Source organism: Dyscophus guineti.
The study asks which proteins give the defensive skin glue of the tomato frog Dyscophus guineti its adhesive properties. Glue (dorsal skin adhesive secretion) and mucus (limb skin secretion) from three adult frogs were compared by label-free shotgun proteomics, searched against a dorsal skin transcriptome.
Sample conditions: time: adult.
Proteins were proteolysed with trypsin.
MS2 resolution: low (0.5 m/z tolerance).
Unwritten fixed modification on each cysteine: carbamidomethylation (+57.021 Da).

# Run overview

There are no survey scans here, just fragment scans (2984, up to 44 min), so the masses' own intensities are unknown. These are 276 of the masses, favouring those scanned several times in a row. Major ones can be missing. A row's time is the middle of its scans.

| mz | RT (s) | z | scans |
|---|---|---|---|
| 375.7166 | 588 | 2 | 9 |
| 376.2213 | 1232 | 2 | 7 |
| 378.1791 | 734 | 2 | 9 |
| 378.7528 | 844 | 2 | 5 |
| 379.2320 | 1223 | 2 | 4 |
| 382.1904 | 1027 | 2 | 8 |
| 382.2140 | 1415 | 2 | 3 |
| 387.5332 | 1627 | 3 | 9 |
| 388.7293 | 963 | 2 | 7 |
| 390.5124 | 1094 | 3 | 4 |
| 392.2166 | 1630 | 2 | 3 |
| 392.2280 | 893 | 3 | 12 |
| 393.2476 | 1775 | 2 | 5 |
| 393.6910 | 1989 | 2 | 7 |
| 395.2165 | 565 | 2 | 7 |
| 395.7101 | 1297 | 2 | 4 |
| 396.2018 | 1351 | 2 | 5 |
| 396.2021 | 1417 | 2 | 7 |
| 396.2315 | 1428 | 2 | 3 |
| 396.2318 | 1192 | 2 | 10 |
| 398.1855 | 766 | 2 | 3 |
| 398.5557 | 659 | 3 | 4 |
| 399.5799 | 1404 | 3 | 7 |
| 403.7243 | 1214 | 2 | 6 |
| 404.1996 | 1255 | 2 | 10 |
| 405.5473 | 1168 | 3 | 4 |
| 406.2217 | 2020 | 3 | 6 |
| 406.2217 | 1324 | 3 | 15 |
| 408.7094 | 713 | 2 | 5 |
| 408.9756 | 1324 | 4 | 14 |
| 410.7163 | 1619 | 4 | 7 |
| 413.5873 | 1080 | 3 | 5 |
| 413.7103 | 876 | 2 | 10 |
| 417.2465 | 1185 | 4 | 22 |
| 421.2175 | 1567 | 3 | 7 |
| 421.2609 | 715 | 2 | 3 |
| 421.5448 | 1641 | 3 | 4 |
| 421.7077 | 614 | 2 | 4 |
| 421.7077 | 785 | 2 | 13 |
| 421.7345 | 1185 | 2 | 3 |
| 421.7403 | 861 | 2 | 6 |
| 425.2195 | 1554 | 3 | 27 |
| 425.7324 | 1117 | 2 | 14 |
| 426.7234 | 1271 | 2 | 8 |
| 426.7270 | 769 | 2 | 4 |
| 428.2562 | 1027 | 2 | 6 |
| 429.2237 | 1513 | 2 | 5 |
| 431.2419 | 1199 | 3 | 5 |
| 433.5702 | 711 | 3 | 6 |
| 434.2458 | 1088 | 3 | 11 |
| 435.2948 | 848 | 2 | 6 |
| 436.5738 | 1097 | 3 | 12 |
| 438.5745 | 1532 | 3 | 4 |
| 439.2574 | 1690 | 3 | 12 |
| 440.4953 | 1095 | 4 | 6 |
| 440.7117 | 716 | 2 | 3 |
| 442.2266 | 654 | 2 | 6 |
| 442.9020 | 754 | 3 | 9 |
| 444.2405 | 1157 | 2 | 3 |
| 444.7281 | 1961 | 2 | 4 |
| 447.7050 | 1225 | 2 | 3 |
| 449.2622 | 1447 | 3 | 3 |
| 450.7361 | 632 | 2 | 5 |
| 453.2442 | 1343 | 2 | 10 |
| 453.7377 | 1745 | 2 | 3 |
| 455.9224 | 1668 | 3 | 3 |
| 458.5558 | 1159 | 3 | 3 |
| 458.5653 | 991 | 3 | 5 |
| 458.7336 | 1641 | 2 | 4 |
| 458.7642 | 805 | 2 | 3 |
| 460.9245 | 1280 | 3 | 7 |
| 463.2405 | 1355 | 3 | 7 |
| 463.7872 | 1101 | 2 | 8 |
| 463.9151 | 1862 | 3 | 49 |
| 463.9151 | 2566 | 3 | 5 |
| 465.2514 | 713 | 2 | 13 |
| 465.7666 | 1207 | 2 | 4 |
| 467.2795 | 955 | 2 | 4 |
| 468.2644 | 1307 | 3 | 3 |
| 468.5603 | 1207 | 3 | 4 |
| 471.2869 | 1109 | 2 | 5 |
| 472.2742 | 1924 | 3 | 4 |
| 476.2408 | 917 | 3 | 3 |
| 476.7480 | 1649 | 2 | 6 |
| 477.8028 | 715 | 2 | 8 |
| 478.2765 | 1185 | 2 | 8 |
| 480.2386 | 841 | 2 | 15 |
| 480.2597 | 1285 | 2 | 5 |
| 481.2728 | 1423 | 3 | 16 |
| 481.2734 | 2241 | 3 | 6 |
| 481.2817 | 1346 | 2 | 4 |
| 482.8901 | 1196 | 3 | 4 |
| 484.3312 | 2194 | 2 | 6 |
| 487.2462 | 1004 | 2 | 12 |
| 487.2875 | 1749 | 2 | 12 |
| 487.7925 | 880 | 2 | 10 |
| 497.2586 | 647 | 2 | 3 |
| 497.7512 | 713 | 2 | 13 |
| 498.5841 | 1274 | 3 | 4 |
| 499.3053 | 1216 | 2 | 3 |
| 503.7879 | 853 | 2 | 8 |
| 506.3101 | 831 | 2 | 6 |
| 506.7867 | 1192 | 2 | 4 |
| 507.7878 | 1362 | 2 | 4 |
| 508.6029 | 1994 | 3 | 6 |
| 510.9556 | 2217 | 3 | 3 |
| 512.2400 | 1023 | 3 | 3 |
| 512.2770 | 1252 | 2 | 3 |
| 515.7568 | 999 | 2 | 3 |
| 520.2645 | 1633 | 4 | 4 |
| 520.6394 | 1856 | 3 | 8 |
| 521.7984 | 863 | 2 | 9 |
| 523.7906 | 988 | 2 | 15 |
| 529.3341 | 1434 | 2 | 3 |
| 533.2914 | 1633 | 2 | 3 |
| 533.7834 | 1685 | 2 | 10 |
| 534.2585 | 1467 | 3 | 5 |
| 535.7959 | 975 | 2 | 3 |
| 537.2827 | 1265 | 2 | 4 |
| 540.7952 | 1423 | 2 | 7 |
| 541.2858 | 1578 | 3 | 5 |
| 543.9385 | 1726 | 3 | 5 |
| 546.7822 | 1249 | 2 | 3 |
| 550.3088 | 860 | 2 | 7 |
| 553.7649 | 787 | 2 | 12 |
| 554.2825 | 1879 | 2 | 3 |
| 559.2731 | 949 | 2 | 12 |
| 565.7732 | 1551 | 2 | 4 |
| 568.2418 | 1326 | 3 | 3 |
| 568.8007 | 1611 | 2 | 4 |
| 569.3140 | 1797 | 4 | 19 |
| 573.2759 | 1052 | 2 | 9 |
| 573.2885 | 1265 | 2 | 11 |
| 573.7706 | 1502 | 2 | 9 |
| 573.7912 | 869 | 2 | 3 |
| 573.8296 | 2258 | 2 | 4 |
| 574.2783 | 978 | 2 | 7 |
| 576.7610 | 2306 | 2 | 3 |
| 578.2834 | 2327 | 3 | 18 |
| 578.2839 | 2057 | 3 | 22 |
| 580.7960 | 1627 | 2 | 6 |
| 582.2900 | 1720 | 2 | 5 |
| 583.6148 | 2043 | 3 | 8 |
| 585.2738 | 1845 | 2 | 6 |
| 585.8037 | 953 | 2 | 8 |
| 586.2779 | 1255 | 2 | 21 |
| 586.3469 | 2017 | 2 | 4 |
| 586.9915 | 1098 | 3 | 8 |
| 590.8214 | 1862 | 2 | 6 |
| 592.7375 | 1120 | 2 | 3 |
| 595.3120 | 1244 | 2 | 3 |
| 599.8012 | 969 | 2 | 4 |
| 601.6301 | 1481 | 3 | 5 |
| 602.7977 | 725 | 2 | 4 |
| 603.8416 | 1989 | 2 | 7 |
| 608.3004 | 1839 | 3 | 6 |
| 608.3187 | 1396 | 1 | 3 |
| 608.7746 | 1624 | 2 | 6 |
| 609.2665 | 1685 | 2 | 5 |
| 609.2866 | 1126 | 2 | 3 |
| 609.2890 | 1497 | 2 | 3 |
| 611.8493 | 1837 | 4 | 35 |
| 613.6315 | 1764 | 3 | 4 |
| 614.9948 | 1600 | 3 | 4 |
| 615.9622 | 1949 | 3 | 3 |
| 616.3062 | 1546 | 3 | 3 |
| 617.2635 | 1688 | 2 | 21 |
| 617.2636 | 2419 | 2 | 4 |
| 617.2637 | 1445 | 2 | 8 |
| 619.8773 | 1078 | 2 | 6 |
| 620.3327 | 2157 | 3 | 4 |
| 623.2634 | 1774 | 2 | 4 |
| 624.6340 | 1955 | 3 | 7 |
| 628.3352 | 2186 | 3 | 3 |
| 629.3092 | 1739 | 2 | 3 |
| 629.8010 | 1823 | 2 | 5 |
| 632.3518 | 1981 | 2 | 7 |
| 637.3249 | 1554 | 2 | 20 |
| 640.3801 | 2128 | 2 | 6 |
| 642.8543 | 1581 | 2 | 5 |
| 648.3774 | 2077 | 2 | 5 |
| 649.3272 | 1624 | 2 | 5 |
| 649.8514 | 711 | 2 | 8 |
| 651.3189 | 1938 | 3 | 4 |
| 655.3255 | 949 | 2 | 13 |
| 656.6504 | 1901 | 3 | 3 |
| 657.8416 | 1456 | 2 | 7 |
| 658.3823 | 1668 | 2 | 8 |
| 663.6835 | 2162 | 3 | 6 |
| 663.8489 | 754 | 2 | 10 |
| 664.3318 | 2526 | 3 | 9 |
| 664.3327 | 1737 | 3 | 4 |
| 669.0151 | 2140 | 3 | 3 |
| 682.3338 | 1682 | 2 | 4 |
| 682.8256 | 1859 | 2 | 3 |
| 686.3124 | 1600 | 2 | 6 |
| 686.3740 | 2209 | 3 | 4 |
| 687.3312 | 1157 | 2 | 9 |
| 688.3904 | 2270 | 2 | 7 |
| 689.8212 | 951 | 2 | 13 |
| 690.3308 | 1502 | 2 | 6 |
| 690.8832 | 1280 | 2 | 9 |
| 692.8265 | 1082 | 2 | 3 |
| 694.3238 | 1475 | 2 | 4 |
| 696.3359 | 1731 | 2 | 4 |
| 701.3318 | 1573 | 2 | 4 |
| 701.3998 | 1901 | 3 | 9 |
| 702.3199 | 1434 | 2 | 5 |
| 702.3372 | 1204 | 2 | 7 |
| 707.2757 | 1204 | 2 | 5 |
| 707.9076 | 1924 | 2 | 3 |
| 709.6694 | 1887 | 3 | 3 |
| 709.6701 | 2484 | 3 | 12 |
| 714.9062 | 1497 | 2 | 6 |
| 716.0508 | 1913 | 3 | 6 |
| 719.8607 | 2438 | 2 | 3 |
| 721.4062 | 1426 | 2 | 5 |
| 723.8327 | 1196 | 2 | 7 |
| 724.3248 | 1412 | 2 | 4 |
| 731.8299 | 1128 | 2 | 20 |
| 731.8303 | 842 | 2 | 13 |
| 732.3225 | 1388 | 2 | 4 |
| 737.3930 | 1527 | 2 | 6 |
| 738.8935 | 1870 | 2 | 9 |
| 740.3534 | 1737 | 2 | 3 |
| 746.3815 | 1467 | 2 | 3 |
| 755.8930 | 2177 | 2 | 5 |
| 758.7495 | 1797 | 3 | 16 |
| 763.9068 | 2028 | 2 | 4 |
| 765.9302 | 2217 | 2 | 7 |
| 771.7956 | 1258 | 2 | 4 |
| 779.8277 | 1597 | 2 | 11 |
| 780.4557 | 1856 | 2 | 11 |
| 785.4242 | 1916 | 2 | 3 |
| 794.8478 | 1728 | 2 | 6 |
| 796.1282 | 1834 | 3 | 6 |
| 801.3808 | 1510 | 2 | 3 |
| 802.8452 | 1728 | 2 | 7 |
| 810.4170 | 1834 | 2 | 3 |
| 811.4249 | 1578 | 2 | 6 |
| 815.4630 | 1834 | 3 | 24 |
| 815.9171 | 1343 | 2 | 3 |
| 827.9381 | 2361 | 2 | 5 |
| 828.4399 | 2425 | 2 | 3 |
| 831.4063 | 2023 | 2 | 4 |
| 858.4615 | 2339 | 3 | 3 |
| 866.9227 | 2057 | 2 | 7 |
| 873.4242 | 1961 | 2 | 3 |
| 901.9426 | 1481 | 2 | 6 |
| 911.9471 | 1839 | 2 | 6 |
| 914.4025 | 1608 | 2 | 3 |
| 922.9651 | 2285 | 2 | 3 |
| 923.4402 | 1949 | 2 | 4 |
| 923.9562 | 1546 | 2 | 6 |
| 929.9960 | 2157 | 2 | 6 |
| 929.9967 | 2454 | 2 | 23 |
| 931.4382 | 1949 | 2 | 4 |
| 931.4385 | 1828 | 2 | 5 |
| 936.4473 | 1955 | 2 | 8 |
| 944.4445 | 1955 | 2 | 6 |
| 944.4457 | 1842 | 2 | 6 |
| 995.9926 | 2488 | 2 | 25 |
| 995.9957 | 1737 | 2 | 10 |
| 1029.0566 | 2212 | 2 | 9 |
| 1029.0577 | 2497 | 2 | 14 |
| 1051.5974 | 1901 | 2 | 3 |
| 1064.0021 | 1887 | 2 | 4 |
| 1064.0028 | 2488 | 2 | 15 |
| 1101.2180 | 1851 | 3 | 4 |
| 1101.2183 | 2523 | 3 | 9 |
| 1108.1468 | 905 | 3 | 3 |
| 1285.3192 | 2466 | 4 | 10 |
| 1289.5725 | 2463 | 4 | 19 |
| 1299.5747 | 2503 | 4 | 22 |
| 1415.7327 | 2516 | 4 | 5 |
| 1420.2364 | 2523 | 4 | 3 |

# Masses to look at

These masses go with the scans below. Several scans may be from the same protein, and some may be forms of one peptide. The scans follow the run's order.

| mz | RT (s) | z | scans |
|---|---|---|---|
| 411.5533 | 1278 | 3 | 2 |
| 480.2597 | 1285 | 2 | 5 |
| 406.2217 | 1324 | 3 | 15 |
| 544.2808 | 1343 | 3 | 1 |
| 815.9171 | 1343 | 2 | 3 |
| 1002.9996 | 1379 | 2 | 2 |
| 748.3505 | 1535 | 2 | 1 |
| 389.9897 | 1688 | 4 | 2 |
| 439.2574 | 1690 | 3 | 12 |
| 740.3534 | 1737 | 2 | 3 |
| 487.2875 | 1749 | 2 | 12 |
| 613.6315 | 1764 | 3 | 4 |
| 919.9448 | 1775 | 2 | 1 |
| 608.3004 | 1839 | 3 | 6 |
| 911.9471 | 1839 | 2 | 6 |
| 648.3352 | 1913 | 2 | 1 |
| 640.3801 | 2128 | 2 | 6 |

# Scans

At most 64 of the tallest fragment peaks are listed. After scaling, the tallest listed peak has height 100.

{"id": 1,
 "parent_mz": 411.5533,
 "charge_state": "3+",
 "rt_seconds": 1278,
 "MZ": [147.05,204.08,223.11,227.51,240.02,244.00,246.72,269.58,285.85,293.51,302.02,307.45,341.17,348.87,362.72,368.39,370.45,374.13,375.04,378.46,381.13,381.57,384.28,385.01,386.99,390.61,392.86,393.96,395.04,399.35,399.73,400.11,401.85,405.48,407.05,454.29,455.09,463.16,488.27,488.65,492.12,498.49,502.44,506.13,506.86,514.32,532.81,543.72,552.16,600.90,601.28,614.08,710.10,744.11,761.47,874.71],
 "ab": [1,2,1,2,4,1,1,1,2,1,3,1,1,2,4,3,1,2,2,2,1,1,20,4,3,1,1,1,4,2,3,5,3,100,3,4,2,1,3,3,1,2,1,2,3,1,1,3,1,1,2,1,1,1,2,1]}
Peptide: EKFQVM[Oxidation]LHGK [99%]
Matched peaks:
454.29: y4
488.27: y8^2+

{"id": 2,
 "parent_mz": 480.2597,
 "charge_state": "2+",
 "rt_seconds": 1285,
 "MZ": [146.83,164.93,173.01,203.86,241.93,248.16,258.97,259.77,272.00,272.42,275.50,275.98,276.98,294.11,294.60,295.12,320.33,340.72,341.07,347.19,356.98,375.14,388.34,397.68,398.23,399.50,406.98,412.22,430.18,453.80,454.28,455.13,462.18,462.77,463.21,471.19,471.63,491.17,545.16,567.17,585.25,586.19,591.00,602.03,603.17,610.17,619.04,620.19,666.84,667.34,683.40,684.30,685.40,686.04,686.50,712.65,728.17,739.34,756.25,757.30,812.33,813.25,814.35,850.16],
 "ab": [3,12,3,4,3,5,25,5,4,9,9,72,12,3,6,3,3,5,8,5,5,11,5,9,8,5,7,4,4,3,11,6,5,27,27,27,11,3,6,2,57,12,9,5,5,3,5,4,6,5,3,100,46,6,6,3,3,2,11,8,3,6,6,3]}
Peptide: FQVMLHGK [99%]
Matched peaks:
341.07: y3
454.28: y4
585.25: y5
684.30: y6
812.33: y7
275.98: b2
375.14: b3
756.25: b6
813.25: b7
667.34: y6-NH3
258.97: b2-NH3
739.34: b6-NH3
248.16: a2
347.19: a3
471.19: prec-H2O^2+
586.19: y5 iso1
685.40: y6 iso1

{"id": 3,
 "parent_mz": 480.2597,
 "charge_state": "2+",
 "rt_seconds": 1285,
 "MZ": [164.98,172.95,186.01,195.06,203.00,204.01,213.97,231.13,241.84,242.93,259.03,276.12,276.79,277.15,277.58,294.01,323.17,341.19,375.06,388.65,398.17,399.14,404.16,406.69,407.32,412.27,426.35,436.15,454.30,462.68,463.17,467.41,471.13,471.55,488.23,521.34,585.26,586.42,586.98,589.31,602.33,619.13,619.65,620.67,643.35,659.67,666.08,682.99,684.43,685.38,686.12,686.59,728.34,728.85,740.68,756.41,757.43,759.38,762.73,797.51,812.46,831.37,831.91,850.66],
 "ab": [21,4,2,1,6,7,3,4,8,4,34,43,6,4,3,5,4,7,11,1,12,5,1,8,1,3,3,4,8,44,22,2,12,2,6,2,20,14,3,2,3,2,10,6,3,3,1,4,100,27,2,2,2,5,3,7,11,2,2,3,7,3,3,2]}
The same precursor as scan 2 and at about the same time. The peaks in common include that scan's b2, b3, b6, y3, y4, y5, y6 and y7.
Peptide: FQVMLHGK [99%]
Matched peaks:
204.01: y2
341.19: y3
454.30: y4
585.26: y5
684.43: y6
812.46: y7
406.69: y7^2+
276.12: b2
375.06: b3
756.41: b6
323.17: y3-H2O
259.03: b2-NH3
488.23: b4-H2O
602.33: b5-NH3
471.13: prec-H2O^2+
685.38: y6 iso1

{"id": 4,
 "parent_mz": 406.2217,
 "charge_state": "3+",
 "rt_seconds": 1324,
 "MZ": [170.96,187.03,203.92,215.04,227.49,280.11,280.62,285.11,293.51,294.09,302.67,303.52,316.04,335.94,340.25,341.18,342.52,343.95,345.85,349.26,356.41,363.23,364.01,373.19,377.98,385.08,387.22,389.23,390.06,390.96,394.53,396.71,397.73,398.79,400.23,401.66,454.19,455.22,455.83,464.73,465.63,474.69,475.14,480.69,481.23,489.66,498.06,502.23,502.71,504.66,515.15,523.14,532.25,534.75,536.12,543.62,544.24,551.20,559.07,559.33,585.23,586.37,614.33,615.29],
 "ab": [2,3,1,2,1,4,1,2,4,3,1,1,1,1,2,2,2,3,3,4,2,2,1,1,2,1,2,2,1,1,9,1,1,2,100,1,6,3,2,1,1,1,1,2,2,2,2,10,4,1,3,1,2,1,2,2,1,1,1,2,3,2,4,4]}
Compared with scan 2, this peptide measures about 257.14 Da heavier. Recurring here: scan 2's y3, y4 and y5.
Peptide: EKFQVMLHGK [99%]
Matched peaks:
341.18: y3
454.19: y4
585.23: y5
187.03: y2-NH3
400.23: prec-H2O^3+

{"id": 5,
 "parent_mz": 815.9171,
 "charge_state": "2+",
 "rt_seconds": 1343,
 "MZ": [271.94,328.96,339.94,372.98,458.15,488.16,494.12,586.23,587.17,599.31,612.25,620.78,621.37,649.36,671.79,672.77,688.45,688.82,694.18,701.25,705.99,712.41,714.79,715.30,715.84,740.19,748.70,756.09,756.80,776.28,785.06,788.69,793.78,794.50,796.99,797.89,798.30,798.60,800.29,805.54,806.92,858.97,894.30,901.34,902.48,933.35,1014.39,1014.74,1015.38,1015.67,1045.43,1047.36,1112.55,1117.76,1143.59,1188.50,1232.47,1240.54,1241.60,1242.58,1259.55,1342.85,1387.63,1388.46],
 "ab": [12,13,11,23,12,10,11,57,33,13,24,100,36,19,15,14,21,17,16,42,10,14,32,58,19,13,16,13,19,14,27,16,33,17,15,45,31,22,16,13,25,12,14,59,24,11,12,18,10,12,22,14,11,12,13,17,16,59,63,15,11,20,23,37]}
Peptide: TTSTPEITVDGERPK [99%]
Matched peaks:
586.23: y5
701.25: y6
800.29: y7
901.34: y8
1014.39: y9
1143.59: y10
1240.54: y11
620.78: y11^2+
715.30: y13^2+
488.16: b5
1045.43: b10
1387.63: b13
271.94: b3-H2O
806.92: prec-H2O^2+
902.48: y8 iso1

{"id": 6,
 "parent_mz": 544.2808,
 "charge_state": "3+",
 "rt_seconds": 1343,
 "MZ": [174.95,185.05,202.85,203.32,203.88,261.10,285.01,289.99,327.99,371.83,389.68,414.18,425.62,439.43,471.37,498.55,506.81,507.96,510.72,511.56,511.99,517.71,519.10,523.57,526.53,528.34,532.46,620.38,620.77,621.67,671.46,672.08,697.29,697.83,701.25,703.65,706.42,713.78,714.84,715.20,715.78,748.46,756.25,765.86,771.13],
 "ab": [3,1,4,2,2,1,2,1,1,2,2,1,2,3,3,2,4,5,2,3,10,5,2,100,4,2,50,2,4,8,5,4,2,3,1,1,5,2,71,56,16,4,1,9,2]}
Peptide: TTSTPEITVDGERPK [90%]
Matched peaks:
507.96: y9^2+
620.77: y11^2+
671.46: y12^2+
714.84: y13^2+
765.86: y14^2+
523.57: b10^2+

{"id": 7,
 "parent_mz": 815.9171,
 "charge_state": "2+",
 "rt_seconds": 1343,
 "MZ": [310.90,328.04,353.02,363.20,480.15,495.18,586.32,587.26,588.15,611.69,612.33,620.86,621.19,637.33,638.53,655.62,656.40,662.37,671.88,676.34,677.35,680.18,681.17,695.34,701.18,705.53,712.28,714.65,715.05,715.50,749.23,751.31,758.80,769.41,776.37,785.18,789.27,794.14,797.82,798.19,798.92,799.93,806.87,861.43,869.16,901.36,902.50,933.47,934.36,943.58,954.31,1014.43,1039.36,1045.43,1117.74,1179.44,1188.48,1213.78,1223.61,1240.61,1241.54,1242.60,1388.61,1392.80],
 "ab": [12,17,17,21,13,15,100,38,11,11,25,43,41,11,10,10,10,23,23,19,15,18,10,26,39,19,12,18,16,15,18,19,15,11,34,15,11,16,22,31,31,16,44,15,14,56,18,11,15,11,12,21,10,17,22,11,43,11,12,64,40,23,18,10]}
Same precursor as scan 5 and at about the same time. Shared peaks include that scan's b10, y5, y6, y8, y9, y11, y11^2+ and y13^2+.
Peptide: TTSTPEITVDGERPK [99%]
Matched peaks:
586.32: y5
701.18: y6
901.36: y8
1014.43: y9
1240.61: y11
620.86: y11^2+
715.05: y13^2+
1045.43: b10
712.28: b7-H2O
806.87: prec-H2O^2+
587.26: y5 iso1
902.50: y8 iso1
1241.54: y11 iso1

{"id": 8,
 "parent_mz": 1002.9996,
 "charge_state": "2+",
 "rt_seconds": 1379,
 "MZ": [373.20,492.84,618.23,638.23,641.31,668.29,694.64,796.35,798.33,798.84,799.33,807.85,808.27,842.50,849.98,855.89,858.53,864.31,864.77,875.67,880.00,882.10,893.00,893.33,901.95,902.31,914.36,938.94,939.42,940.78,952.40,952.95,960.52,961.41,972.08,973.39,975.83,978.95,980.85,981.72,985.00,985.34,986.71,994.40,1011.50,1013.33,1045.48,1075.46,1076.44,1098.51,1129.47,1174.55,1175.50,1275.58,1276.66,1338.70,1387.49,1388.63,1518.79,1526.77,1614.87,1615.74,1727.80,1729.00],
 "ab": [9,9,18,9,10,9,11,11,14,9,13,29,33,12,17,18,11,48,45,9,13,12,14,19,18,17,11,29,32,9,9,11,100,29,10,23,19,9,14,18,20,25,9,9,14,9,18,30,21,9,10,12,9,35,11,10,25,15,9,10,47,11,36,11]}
Against scan 6, the neutral mass is about 374.16 Da heavier. Shifted by that mass, divided by the ion's charge: scan 6's y11^2+ to 808.27 (y14^2+ here), y12^2+ to 858.53 (y15^2+ here), y13^2+ to 901.95 (y16^2+ here).
Peptide: TTSTPEITVDGERPKDMK [99%]
Matched peaks:
618.23: y5
960.52: y8
1075.46: y9
1174.55: y10
1275.58: y11
638.23: y11^2+
1388.63: y12
1614.87: y14
808.27: y14^2+
858.53: y15^2+
901.95: y16^2+
952.40: y17^2+
1045.48: b10
1387.49: b13
1727.80: b16
864.31: b16^2+
373.20: b4-H2O
961.41: y8 iso1
1076.44: y9 iso1
1175.50: y10 iso1
1276.66: y11 iso1
1615.74: y14 iso1
1729.00: b16 iso1

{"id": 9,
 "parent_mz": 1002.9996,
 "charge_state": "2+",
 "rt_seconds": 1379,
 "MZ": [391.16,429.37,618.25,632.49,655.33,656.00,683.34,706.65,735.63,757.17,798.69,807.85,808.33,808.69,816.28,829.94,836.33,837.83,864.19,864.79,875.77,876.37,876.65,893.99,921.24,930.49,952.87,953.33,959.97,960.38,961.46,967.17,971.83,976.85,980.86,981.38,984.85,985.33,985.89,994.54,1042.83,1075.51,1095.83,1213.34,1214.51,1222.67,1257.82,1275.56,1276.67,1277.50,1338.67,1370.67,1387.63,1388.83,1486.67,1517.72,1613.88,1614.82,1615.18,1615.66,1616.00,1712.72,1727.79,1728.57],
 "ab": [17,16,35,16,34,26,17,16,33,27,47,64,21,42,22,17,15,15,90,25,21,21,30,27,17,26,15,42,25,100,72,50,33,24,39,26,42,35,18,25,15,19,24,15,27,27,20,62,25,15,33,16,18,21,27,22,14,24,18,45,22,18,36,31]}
The same precursor as scan 8 and at about the same time. Shared peaks include that scan's b16, y5, y8, y9, y11, y12, y14 and y14^2+.
Peptide: TTSTPEITVDGERPKDMK [99%]
Matched peaks:
618.25: y5
960.38: y8
1075.51: y9
1275.56: y11
1388.83: y12
1517.72: y13
1614.82: y14
807.85: y14^2+
391.16: b4
930.49: b9
1387.63: b13
1727.79: b16
1370.67: b13-NH3 or y12-H2O
961.46: y8 iso1
1276.67: y11 iso1

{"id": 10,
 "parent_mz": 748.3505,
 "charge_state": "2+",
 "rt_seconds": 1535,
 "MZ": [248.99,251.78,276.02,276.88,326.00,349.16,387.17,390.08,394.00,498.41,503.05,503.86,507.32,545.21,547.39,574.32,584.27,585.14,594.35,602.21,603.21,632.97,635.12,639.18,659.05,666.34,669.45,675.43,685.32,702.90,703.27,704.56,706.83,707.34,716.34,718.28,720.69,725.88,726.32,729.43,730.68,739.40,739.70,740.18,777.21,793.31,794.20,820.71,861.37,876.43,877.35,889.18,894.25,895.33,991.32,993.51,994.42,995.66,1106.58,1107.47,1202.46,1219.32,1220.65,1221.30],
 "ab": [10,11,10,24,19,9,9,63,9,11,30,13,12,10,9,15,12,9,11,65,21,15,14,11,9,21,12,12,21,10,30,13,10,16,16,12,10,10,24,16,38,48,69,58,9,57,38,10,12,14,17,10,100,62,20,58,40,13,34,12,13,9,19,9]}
Peptide: M[Oxidation]ELLVTGTEDDTR [99%]
Matched peaks:
276.02: y2
635.12: y5
793.31: y7
894.25: y8
993.51: y9
1106.58: y10
276.88: b2
390.08: b3
503.05: b4
602.21: b5
703.27: b6
861.37: b8
584.27: b5-H2O
685.32: b6-H2O
248.99: a2
574.32: a5
1202.46: b11-H2O or y11-NH3
739.40: prec-H2O^2+
740.18: prec-NH3^2+
503.86: b4 iso1
603.21: b5 iso1
895.33: y8 iso1
994.42: y9 iso1
1107.47: y10 iso1

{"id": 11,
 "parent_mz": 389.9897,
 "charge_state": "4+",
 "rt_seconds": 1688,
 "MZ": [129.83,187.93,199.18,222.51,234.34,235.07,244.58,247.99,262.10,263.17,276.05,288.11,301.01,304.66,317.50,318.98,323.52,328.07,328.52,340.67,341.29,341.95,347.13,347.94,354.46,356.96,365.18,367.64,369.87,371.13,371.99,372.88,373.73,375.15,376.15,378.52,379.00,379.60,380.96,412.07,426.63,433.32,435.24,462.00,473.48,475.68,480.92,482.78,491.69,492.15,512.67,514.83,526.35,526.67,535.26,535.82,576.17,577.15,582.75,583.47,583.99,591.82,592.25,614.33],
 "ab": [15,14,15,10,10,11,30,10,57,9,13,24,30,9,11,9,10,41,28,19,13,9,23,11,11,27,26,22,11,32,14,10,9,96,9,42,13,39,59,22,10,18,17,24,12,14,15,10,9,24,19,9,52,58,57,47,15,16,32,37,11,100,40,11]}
Peptide: IKVDKTSPLSLISR [50%] or IKVDKTSPLSIISR [50%]
Mass alone cannot separate the I and L versions.
Matched peaks (best match):
262.10: y2
375.15: y3
341.29: b3
435.24: b8^2+
535.26: b10^2+
591.82: b11^2+
376.15: y3 iso1

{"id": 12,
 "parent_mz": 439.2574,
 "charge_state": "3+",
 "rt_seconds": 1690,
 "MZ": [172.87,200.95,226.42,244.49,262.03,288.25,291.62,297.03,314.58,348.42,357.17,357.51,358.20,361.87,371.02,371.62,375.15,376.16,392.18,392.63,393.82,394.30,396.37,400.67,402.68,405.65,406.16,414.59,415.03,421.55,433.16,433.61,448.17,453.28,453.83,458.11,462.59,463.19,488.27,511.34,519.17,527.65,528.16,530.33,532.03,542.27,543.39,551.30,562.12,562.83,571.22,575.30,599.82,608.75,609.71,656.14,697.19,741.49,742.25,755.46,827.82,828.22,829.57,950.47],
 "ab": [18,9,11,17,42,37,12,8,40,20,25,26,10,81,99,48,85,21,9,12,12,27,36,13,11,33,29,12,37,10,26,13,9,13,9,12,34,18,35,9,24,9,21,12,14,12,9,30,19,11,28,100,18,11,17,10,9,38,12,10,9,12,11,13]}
Peptide: VDKTSPLSLISR [50%] or VDKTSPLSIISR [50%]
Mass alone cannot separate the I and L versions.
Matched peaks (best match):
262.03: y2
375.15: y3
488.27: y4
575.30: y5
288.25: y5^2+
551.30: y10^2+
608.75: y11^2+
314.58: b6^2+
741.49: b7
371.02: b7^2+
415.03: b8^2+
571.22: b11^2+
357.17: y3-H2O
405.65: b8-H2O^2+
376.16: y3 iso1

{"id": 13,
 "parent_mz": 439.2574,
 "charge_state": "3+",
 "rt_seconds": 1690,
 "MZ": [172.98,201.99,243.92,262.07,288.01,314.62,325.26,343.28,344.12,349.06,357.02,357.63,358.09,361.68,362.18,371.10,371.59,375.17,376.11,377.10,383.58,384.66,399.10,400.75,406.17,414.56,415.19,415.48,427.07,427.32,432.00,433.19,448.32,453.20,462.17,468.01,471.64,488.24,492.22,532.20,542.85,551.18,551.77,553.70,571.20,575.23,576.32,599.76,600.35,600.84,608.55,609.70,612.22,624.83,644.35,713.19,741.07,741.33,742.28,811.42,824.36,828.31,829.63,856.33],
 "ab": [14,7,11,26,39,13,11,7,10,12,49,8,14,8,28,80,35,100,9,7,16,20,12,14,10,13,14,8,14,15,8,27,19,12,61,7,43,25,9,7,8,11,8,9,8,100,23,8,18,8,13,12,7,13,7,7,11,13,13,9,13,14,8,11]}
Peptide: VDKTSPLSLISR [50%] or VDKTSPLSIISR [50%]
Mass alone cannot separate the I and L versions.
Matched peaks (best match):
262.07: y2
375.17: y3
488.24: y4
575.23: y5
551.18: y10^2+
343.28: b3
314.62: b6^2+
741.33: b7
371.10: b7^2+
828.31: b8
415.19: b8^2+
471.64: b9^2+
571.20: b11^2+
462.17: b9-H2O^2+
433.19: prec-H2O^3+
376.11: y3 iso1
576.32: y5 iso1

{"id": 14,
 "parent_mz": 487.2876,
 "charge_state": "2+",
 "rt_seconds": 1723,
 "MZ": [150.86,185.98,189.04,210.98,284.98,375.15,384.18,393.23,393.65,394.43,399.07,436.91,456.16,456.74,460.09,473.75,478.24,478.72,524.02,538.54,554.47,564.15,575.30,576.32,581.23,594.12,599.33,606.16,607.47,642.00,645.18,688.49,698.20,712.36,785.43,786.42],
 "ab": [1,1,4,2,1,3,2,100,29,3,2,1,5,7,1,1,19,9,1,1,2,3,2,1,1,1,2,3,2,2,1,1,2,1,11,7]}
Peptide: TSPLSLISR [50%] or TSPLSIISR [50%]
Mass alone cannot separate the I and L versions.
Matched peaks (best match):
375.15: y3
575.30: y5
785.43: y7
393.23: y7^2+
189.04: b2
399.07: b4
478.24: prec-H2O^2+
576.32: y5 iso1

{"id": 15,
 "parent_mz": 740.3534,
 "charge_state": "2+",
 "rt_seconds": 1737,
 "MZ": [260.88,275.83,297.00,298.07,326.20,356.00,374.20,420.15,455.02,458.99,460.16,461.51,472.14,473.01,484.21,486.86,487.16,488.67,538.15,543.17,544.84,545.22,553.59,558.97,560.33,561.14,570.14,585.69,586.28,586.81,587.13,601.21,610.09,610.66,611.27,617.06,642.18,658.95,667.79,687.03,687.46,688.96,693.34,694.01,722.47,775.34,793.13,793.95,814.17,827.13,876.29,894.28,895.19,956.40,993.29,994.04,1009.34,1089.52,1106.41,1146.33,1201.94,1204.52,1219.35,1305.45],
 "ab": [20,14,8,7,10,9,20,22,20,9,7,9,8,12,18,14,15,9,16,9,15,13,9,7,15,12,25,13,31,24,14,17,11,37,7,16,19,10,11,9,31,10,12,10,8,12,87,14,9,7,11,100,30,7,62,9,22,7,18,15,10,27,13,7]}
Relative to scan 10, this peptide measures about 15.99 Da lighter. Shared peaks include scan 10's y2, y7, y8, y9 and y10. Moved by the same mass: scan 10's b2 to 260.88, b3 to 374.20, b4 to 487.16, b5 to 586.28, b6 to 687.46.
Peptide: MELLVTGTEDDTR [99%]
Matched peaks:
275.83: y2
793.13: y7
894.28: y8
993.29: y9
1106.41: y10
553.59: y10^2+
1219.35: y11
610.66: y11^2+
260.88: b2
374.20: b3
487.16: b4
586.28: b5
687.46: b6
1204.52: b11
1305.45: b12
876.29: y8-H2O
356.00: b3-H2O
827.13: b8-H2O
956.40: b9-H2O
793.95: y7 iso1
895.19: y8 iso1

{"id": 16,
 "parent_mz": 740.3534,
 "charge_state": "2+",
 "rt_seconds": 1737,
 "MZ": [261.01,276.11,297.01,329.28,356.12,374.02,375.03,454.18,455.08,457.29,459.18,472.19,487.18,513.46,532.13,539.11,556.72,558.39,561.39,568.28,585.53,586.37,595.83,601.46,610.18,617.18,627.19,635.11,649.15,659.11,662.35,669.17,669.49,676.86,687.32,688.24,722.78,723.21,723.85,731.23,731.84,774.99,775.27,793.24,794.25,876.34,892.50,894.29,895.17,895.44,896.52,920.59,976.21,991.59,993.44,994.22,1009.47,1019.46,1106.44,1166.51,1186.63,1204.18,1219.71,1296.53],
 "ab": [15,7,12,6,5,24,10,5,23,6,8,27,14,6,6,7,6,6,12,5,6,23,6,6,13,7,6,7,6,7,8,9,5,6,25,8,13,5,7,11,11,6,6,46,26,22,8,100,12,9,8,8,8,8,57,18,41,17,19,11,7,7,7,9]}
The same precursor as scan 15 and at about the same time. Recurring here: that scan's b5, b6, y2, y7, y8, y9, y10 and y11^2+.
Peptide: MELLVTGTEDDTR [99%]
Matched peaks:
276.11: y2
635.11: y5
793.24: y7
894.29: y8
993.44: y9
1106.44: y10
610.18: y11^2+
261.01: b2
374.02: b3
487.18: b4
586.37: b5
687.32: b6
617.18: y5-H2O
775.27: y7-H2O
876.34: y8-H2O
356.12: b3-H2O
568.28: b5-H2O
459.18: a4
558.39: a5
731.23: prec-H2O^2+
688.24: b6 iso1
794.25: y7 iso1
895.17: y8 iso1

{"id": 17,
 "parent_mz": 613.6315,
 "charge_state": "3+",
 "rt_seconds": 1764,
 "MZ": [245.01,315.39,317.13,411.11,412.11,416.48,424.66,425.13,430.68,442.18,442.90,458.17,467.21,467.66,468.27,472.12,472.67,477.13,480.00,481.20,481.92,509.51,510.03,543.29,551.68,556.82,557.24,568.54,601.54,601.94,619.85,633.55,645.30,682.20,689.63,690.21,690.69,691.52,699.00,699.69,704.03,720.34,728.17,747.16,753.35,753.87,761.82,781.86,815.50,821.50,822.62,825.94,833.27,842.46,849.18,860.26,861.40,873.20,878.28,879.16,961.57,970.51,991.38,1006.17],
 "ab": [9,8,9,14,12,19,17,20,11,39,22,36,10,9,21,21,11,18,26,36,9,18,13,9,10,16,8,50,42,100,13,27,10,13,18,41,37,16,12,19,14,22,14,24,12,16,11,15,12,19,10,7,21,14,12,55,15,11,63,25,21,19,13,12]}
Peptide: GMKPWM[Oxidation]TIGTYDPPTK [90%] or GM[Oxidation]KPWMTIGTYDPPTK [5%]
The fragments leave the site open.
Matched peaks (best match):
442.18: y4
557.24: y5
720.34: y6
821.50: y7
878.28: y8
991.38: y9
761.82: y13^2+
825.94: y14^2+
317.13: b3
747.16: b6
424.66: b7^2+
961.57: b8
481.20: b8^2+
510.03: b9^2+
690.21: b12-H2O^2+
822.62: y7 iso1
879.16: y8 iso1

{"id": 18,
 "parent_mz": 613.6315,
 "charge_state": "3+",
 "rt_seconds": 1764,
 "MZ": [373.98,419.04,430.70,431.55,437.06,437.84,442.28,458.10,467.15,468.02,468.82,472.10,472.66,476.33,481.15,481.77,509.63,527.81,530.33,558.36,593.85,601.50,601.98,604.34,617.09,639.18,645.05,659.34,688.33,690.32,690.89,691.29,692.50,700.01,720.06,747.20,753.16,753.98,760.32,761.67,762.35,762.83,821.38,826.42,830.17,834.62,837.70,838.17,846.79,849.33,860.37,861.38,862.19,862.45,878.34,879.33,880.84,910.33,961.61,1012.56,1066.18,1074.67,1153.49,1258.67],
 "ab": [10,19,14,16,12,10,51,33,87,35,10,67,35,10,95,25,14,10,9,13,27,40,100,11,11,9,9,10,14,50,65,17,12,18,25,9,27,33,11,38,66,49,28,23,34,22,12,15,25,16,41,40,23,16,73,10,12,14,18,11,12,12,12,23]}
Peptide: GMKPWM[Oxidation]TIGTYDPPTK [50%] or GM[Oxidation]KPWMTIGTYDPPTK [40%]
The fragments leave the site open.
Matched peaks (best match):
442.28: y4
821.38: y7
878.34: y8
762.35: y13^2+
747.20: b6
961.61: b8
481.15: b8^2+
509.63: b9^2+
846.79: b15^2+
690.32: b12-H2O^2+
879.33: y8 iso1

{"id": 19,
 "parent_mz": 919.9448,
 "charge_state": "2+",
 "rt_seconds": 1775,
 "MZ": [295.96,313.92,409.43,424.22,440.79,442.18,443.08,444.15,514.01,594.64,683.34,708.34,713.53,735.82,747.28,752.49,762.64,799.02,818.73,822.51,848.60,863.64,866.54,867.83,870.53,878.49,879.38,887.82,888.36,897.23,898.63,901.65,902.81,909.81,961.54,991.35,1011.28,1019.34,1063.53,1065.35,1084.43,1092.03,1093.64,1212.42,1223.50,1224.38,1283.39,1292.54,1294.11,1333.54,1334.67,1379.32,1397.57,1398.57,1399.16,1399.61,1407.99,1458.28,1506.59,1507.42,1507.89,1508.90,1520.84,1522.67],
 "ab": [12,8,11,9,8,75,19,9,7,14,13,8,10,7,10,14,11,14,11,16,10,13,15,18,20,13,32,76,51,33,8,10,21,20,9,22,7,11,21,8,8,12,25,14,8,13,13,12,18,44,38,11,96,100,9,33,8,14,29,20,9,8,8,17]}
The same neutral mass as scan 17, in a different charge state and at about the same time. The peaks in common include scan 17's b6, b8, y4, y8 and y9.
Peptide: GMKPWM[Oxidation]TIGTYDPPTK [55%] or GM[Oxidation]KPWMTIGTYDPPTK [30%]
The fragments leave the site open.
Matched peaks (best match):
442.18: y4
878.49: y8
991.35: y9
713.53: y12^2+
1522.67: y13
747.28: b6
961.54: b8
1397.57: b12
424.22: y4-H2O
443.08: y4 iso1
1398.57: b12 iso1

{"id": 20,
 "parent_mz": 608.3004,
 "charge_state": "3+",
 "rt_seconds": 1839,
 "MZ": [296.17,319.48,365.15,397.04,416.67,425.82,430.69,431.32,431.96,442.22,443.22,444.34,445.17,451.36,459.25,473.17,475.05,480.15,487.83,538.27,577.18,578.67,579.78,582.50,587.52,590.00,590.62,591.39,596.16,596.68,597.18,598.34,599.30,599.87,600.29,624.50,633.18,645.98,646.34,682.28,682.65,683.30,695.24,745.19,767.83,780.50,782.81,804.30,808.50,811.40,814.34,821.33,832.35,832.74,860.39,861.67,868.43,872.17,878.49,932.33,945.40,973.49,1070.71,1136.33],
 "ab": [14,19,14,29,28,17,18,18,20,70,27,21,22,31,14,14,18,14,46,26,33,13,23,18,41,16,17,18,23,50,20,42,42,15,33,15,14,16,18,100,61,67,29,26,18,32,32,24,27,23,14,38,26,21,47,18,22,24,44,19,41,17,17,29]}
Against scan 17, this peptide measures about 15.99 Da lighter. Shared peaks include that scan's y4, y7 and y8. Shifted by that mass, divided by the ion's charge: that scan's b7^2+ to 416.67, b8 to 945.40, b8^2+ to 473.17.
Peptide: GMKPWMTIGTYDPPTK [90%]
Matched peaks:
442.22: y4
821.33: y7
878.49: y8
832.35: b7
416.67: b7^2+
945.40: b8
473.17: b8^2+
973.49: y9-H2O
814.34: b7-H2O
682.28: b12-H2O^2+
443.22: y4 iso1

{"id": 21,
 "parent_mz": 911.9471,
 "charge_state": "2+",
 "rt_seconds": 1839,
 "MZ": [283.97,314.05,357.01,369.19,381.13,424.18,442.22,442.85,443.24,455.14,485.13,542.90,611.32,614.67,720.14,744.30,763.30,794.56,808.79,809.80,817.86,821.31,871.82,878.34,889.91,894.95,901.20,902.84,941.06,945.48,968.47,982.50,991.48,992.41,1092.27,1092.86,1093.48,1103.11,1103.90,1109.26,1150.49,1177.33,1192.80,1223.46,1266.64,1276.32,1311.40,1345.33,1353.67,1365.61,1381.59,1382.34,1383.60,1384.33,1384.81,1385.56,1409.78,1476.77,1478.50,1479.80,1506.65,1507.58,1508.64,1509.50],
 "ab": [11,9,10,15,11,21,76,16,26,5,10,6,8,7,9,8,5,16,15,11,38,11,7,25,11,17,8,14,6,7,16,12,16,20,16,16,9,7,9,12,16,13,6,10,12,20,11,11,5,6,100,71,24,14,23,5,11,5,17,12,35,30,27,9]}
The same neutral mass as scan 20, in a different charge state and at about the same time. Recurring here: scan 20's b8, y4, y7 and y8.
Peptide: GMKPWMTIGTYDPPTK [99%]
Matched peaks:
442.22: y4
821.31: y7
878.34: y8
991.48: y9
1223.46: y11
1506.65: y13
817.86: y14^2+
945.48: b8
1266.64: b11
1381.59: b12
1478.50: b13
424.18: y4-H2O
1353.67: a12
902.84: prec-H2O^2+
1507.58: y13 iso1

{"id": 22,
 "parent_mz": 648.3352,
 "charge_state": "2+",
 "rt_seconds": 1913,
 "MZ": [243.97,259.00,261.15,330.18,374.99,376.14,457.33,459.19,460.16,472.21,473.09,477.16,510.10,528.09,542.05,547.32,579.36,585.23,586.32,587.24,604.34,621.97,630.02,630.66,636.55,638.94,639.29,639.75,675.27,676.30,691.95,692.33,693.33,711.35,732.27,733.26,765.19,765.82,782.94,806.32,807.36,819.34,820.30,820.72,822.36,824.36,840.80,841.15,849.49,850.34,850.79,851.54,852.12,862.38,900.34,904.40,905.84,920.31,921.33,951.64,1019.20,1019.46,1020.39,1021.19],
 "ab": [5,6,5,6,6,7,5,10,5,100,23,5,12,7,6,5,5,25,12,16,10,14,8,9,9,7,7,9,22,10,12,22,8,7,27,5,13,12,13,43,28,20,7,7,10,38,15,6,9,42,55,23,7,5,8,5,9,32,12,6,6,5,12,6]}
Peptide: EFVTSFLPNNK [99%]
Matched peaks:
261.15: y2
374.99: y3
472.21: y4
585.23: y5
732.27: y6
819.34: y7
920.31: y8
1019.46: y9
510.10: y9^2+
376.14: b3
477.16: b4
711.35: b6
824.36: b7
243.97: y2-NH3
259.00: b2-H2O
459.19: b4-H2O
806.32: b7-H2O
639.29: prec-H2O^2+
473.09: y4 iso1
586.32: y5 iso1
733.26: y6 iso1
807.36: b7-H2O iso1
820.30: y7 iso1

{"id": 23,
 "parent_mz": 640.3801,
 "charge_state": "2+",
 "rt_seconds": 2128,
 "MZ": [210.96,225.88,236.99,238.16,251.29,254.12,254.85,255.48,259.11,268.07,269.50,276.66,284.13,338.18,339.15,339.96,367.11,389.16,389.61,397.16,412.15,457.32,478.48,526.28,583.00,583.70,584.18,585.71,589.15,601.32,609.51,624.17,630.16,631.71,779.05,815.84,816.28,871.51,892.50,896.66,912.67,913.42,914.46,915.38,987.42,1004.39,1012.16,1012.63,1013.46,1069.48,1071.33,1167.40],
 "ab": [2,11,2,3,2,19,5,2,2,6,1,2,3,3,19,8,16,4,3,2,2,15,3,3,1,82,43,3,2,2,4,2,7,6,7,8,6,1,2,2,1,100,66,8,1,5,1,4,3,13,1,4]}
Peptide: IPGVPWQIITR [99%]
Matched peaks:
389.16: y3
630.16: y5
816.28: y6
913.42: y7
457.32: y7^2+
1012.63: y8
1069.48: y9
583.70: y10^2+
268.07: b3
367.11: b4
1004.39: b9
259.11: y2-NH3
526.28: y9-H2O^2+
987.42: b9-NH3
339.15: a4
914.46: y7 iso1
1013.46: y8 iso1

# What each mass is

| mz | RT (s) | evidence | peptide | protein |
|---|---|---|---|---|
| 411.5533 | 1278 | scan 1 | EKFQVM[Oxidation]LHGK | PRIT domain-containing protein (A0AAU7BBB6) |
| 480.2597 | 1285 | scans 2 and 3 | FQVMLHGK | PRIT domain-containing protein (A0AAU7BBB6) |
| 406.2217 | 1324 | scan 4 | EKFQVMLHGK | PRIT domain-containing protein (A0AAU7BBB6) |
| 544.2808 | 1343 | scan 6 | TTSTPEITVDGERPK | PRIT domain-containing protein (A0AAU7BBB6) |
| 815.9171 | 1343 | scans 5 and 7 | TTSTPEITVDGERPK | PRIT domain-containing protein (A0AAU7BBB6) |
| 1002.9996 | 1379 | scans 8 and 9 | TTSTPEITVDGERPKDMK | PRIT domain-containing protein (A0AAU7BBB6) |
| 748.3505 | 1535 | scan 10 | M[Oxidation]ELLVTGTEDDTR | PRIT domain-containing protein (A0AAU7BBB6) |
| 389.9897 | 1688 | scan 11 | IKVDKTSPLSLISR (I or L uncertain) | PRIT domain-containing protein (A0AAU7BBB6) |
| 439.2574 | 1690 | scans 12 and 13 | VDKTSPLSLISR (I or L uncertain) | PRIT domain-containing protein (A0AAU7BBB6) |
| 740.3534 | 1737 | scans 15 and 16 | MELLVTGTEDDTR | PRIT domain-containing protein (A0AAU7BBB6) |
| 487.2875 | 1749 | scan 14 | TSPLSLISR (I or L uncertain) | PRIT domain-containing protein (A0AAU7BBB6) |
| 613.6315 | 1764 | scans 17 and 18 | GMKPWM[Oxidation]TIGTYDPPTK (site uncertain) | PRIT domain-containing protein (A0AAU7BBB6) |
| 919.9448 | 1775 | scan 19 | GMKPWM[Oxidation]TIGTYDPPTK (site uncertain) | PRIT domain-containing protein (A0AAU7BBB6) |
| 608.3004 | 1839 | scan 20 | GMKPWMTIGTYDPPTK | PRIT domain-containing protein (A0AAU7BBB6) |
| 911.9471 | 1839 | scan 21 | GMKPWMTIGTYDPPTK | PRIT domain-containing protein (A0AAU7BBB6) |
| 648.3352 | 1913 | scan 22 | EFVTSFLPNNK | PRIT domain-containing protein (A0AAU7BBB6) |
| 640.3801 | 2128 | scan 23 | IPGVPWQIITR | PRIT domain-containing protein (A0AAU7BBB6) |

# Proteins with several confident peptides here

- Scans 1, 2, 3, 4, 5, 6, 7, 8, 9, 10, 11, 12, 13, 14, 15, 16, 17, 18, 19, 20, 21, 22 and 23: 11 peptides of PRIT domain-containing protein (A0AAU7BBB6, Dyscophus guineti). These scans cover residues 357-380, 424-441, 519-529, 930-945, 948-958 and 966-978 of its 3243 residues.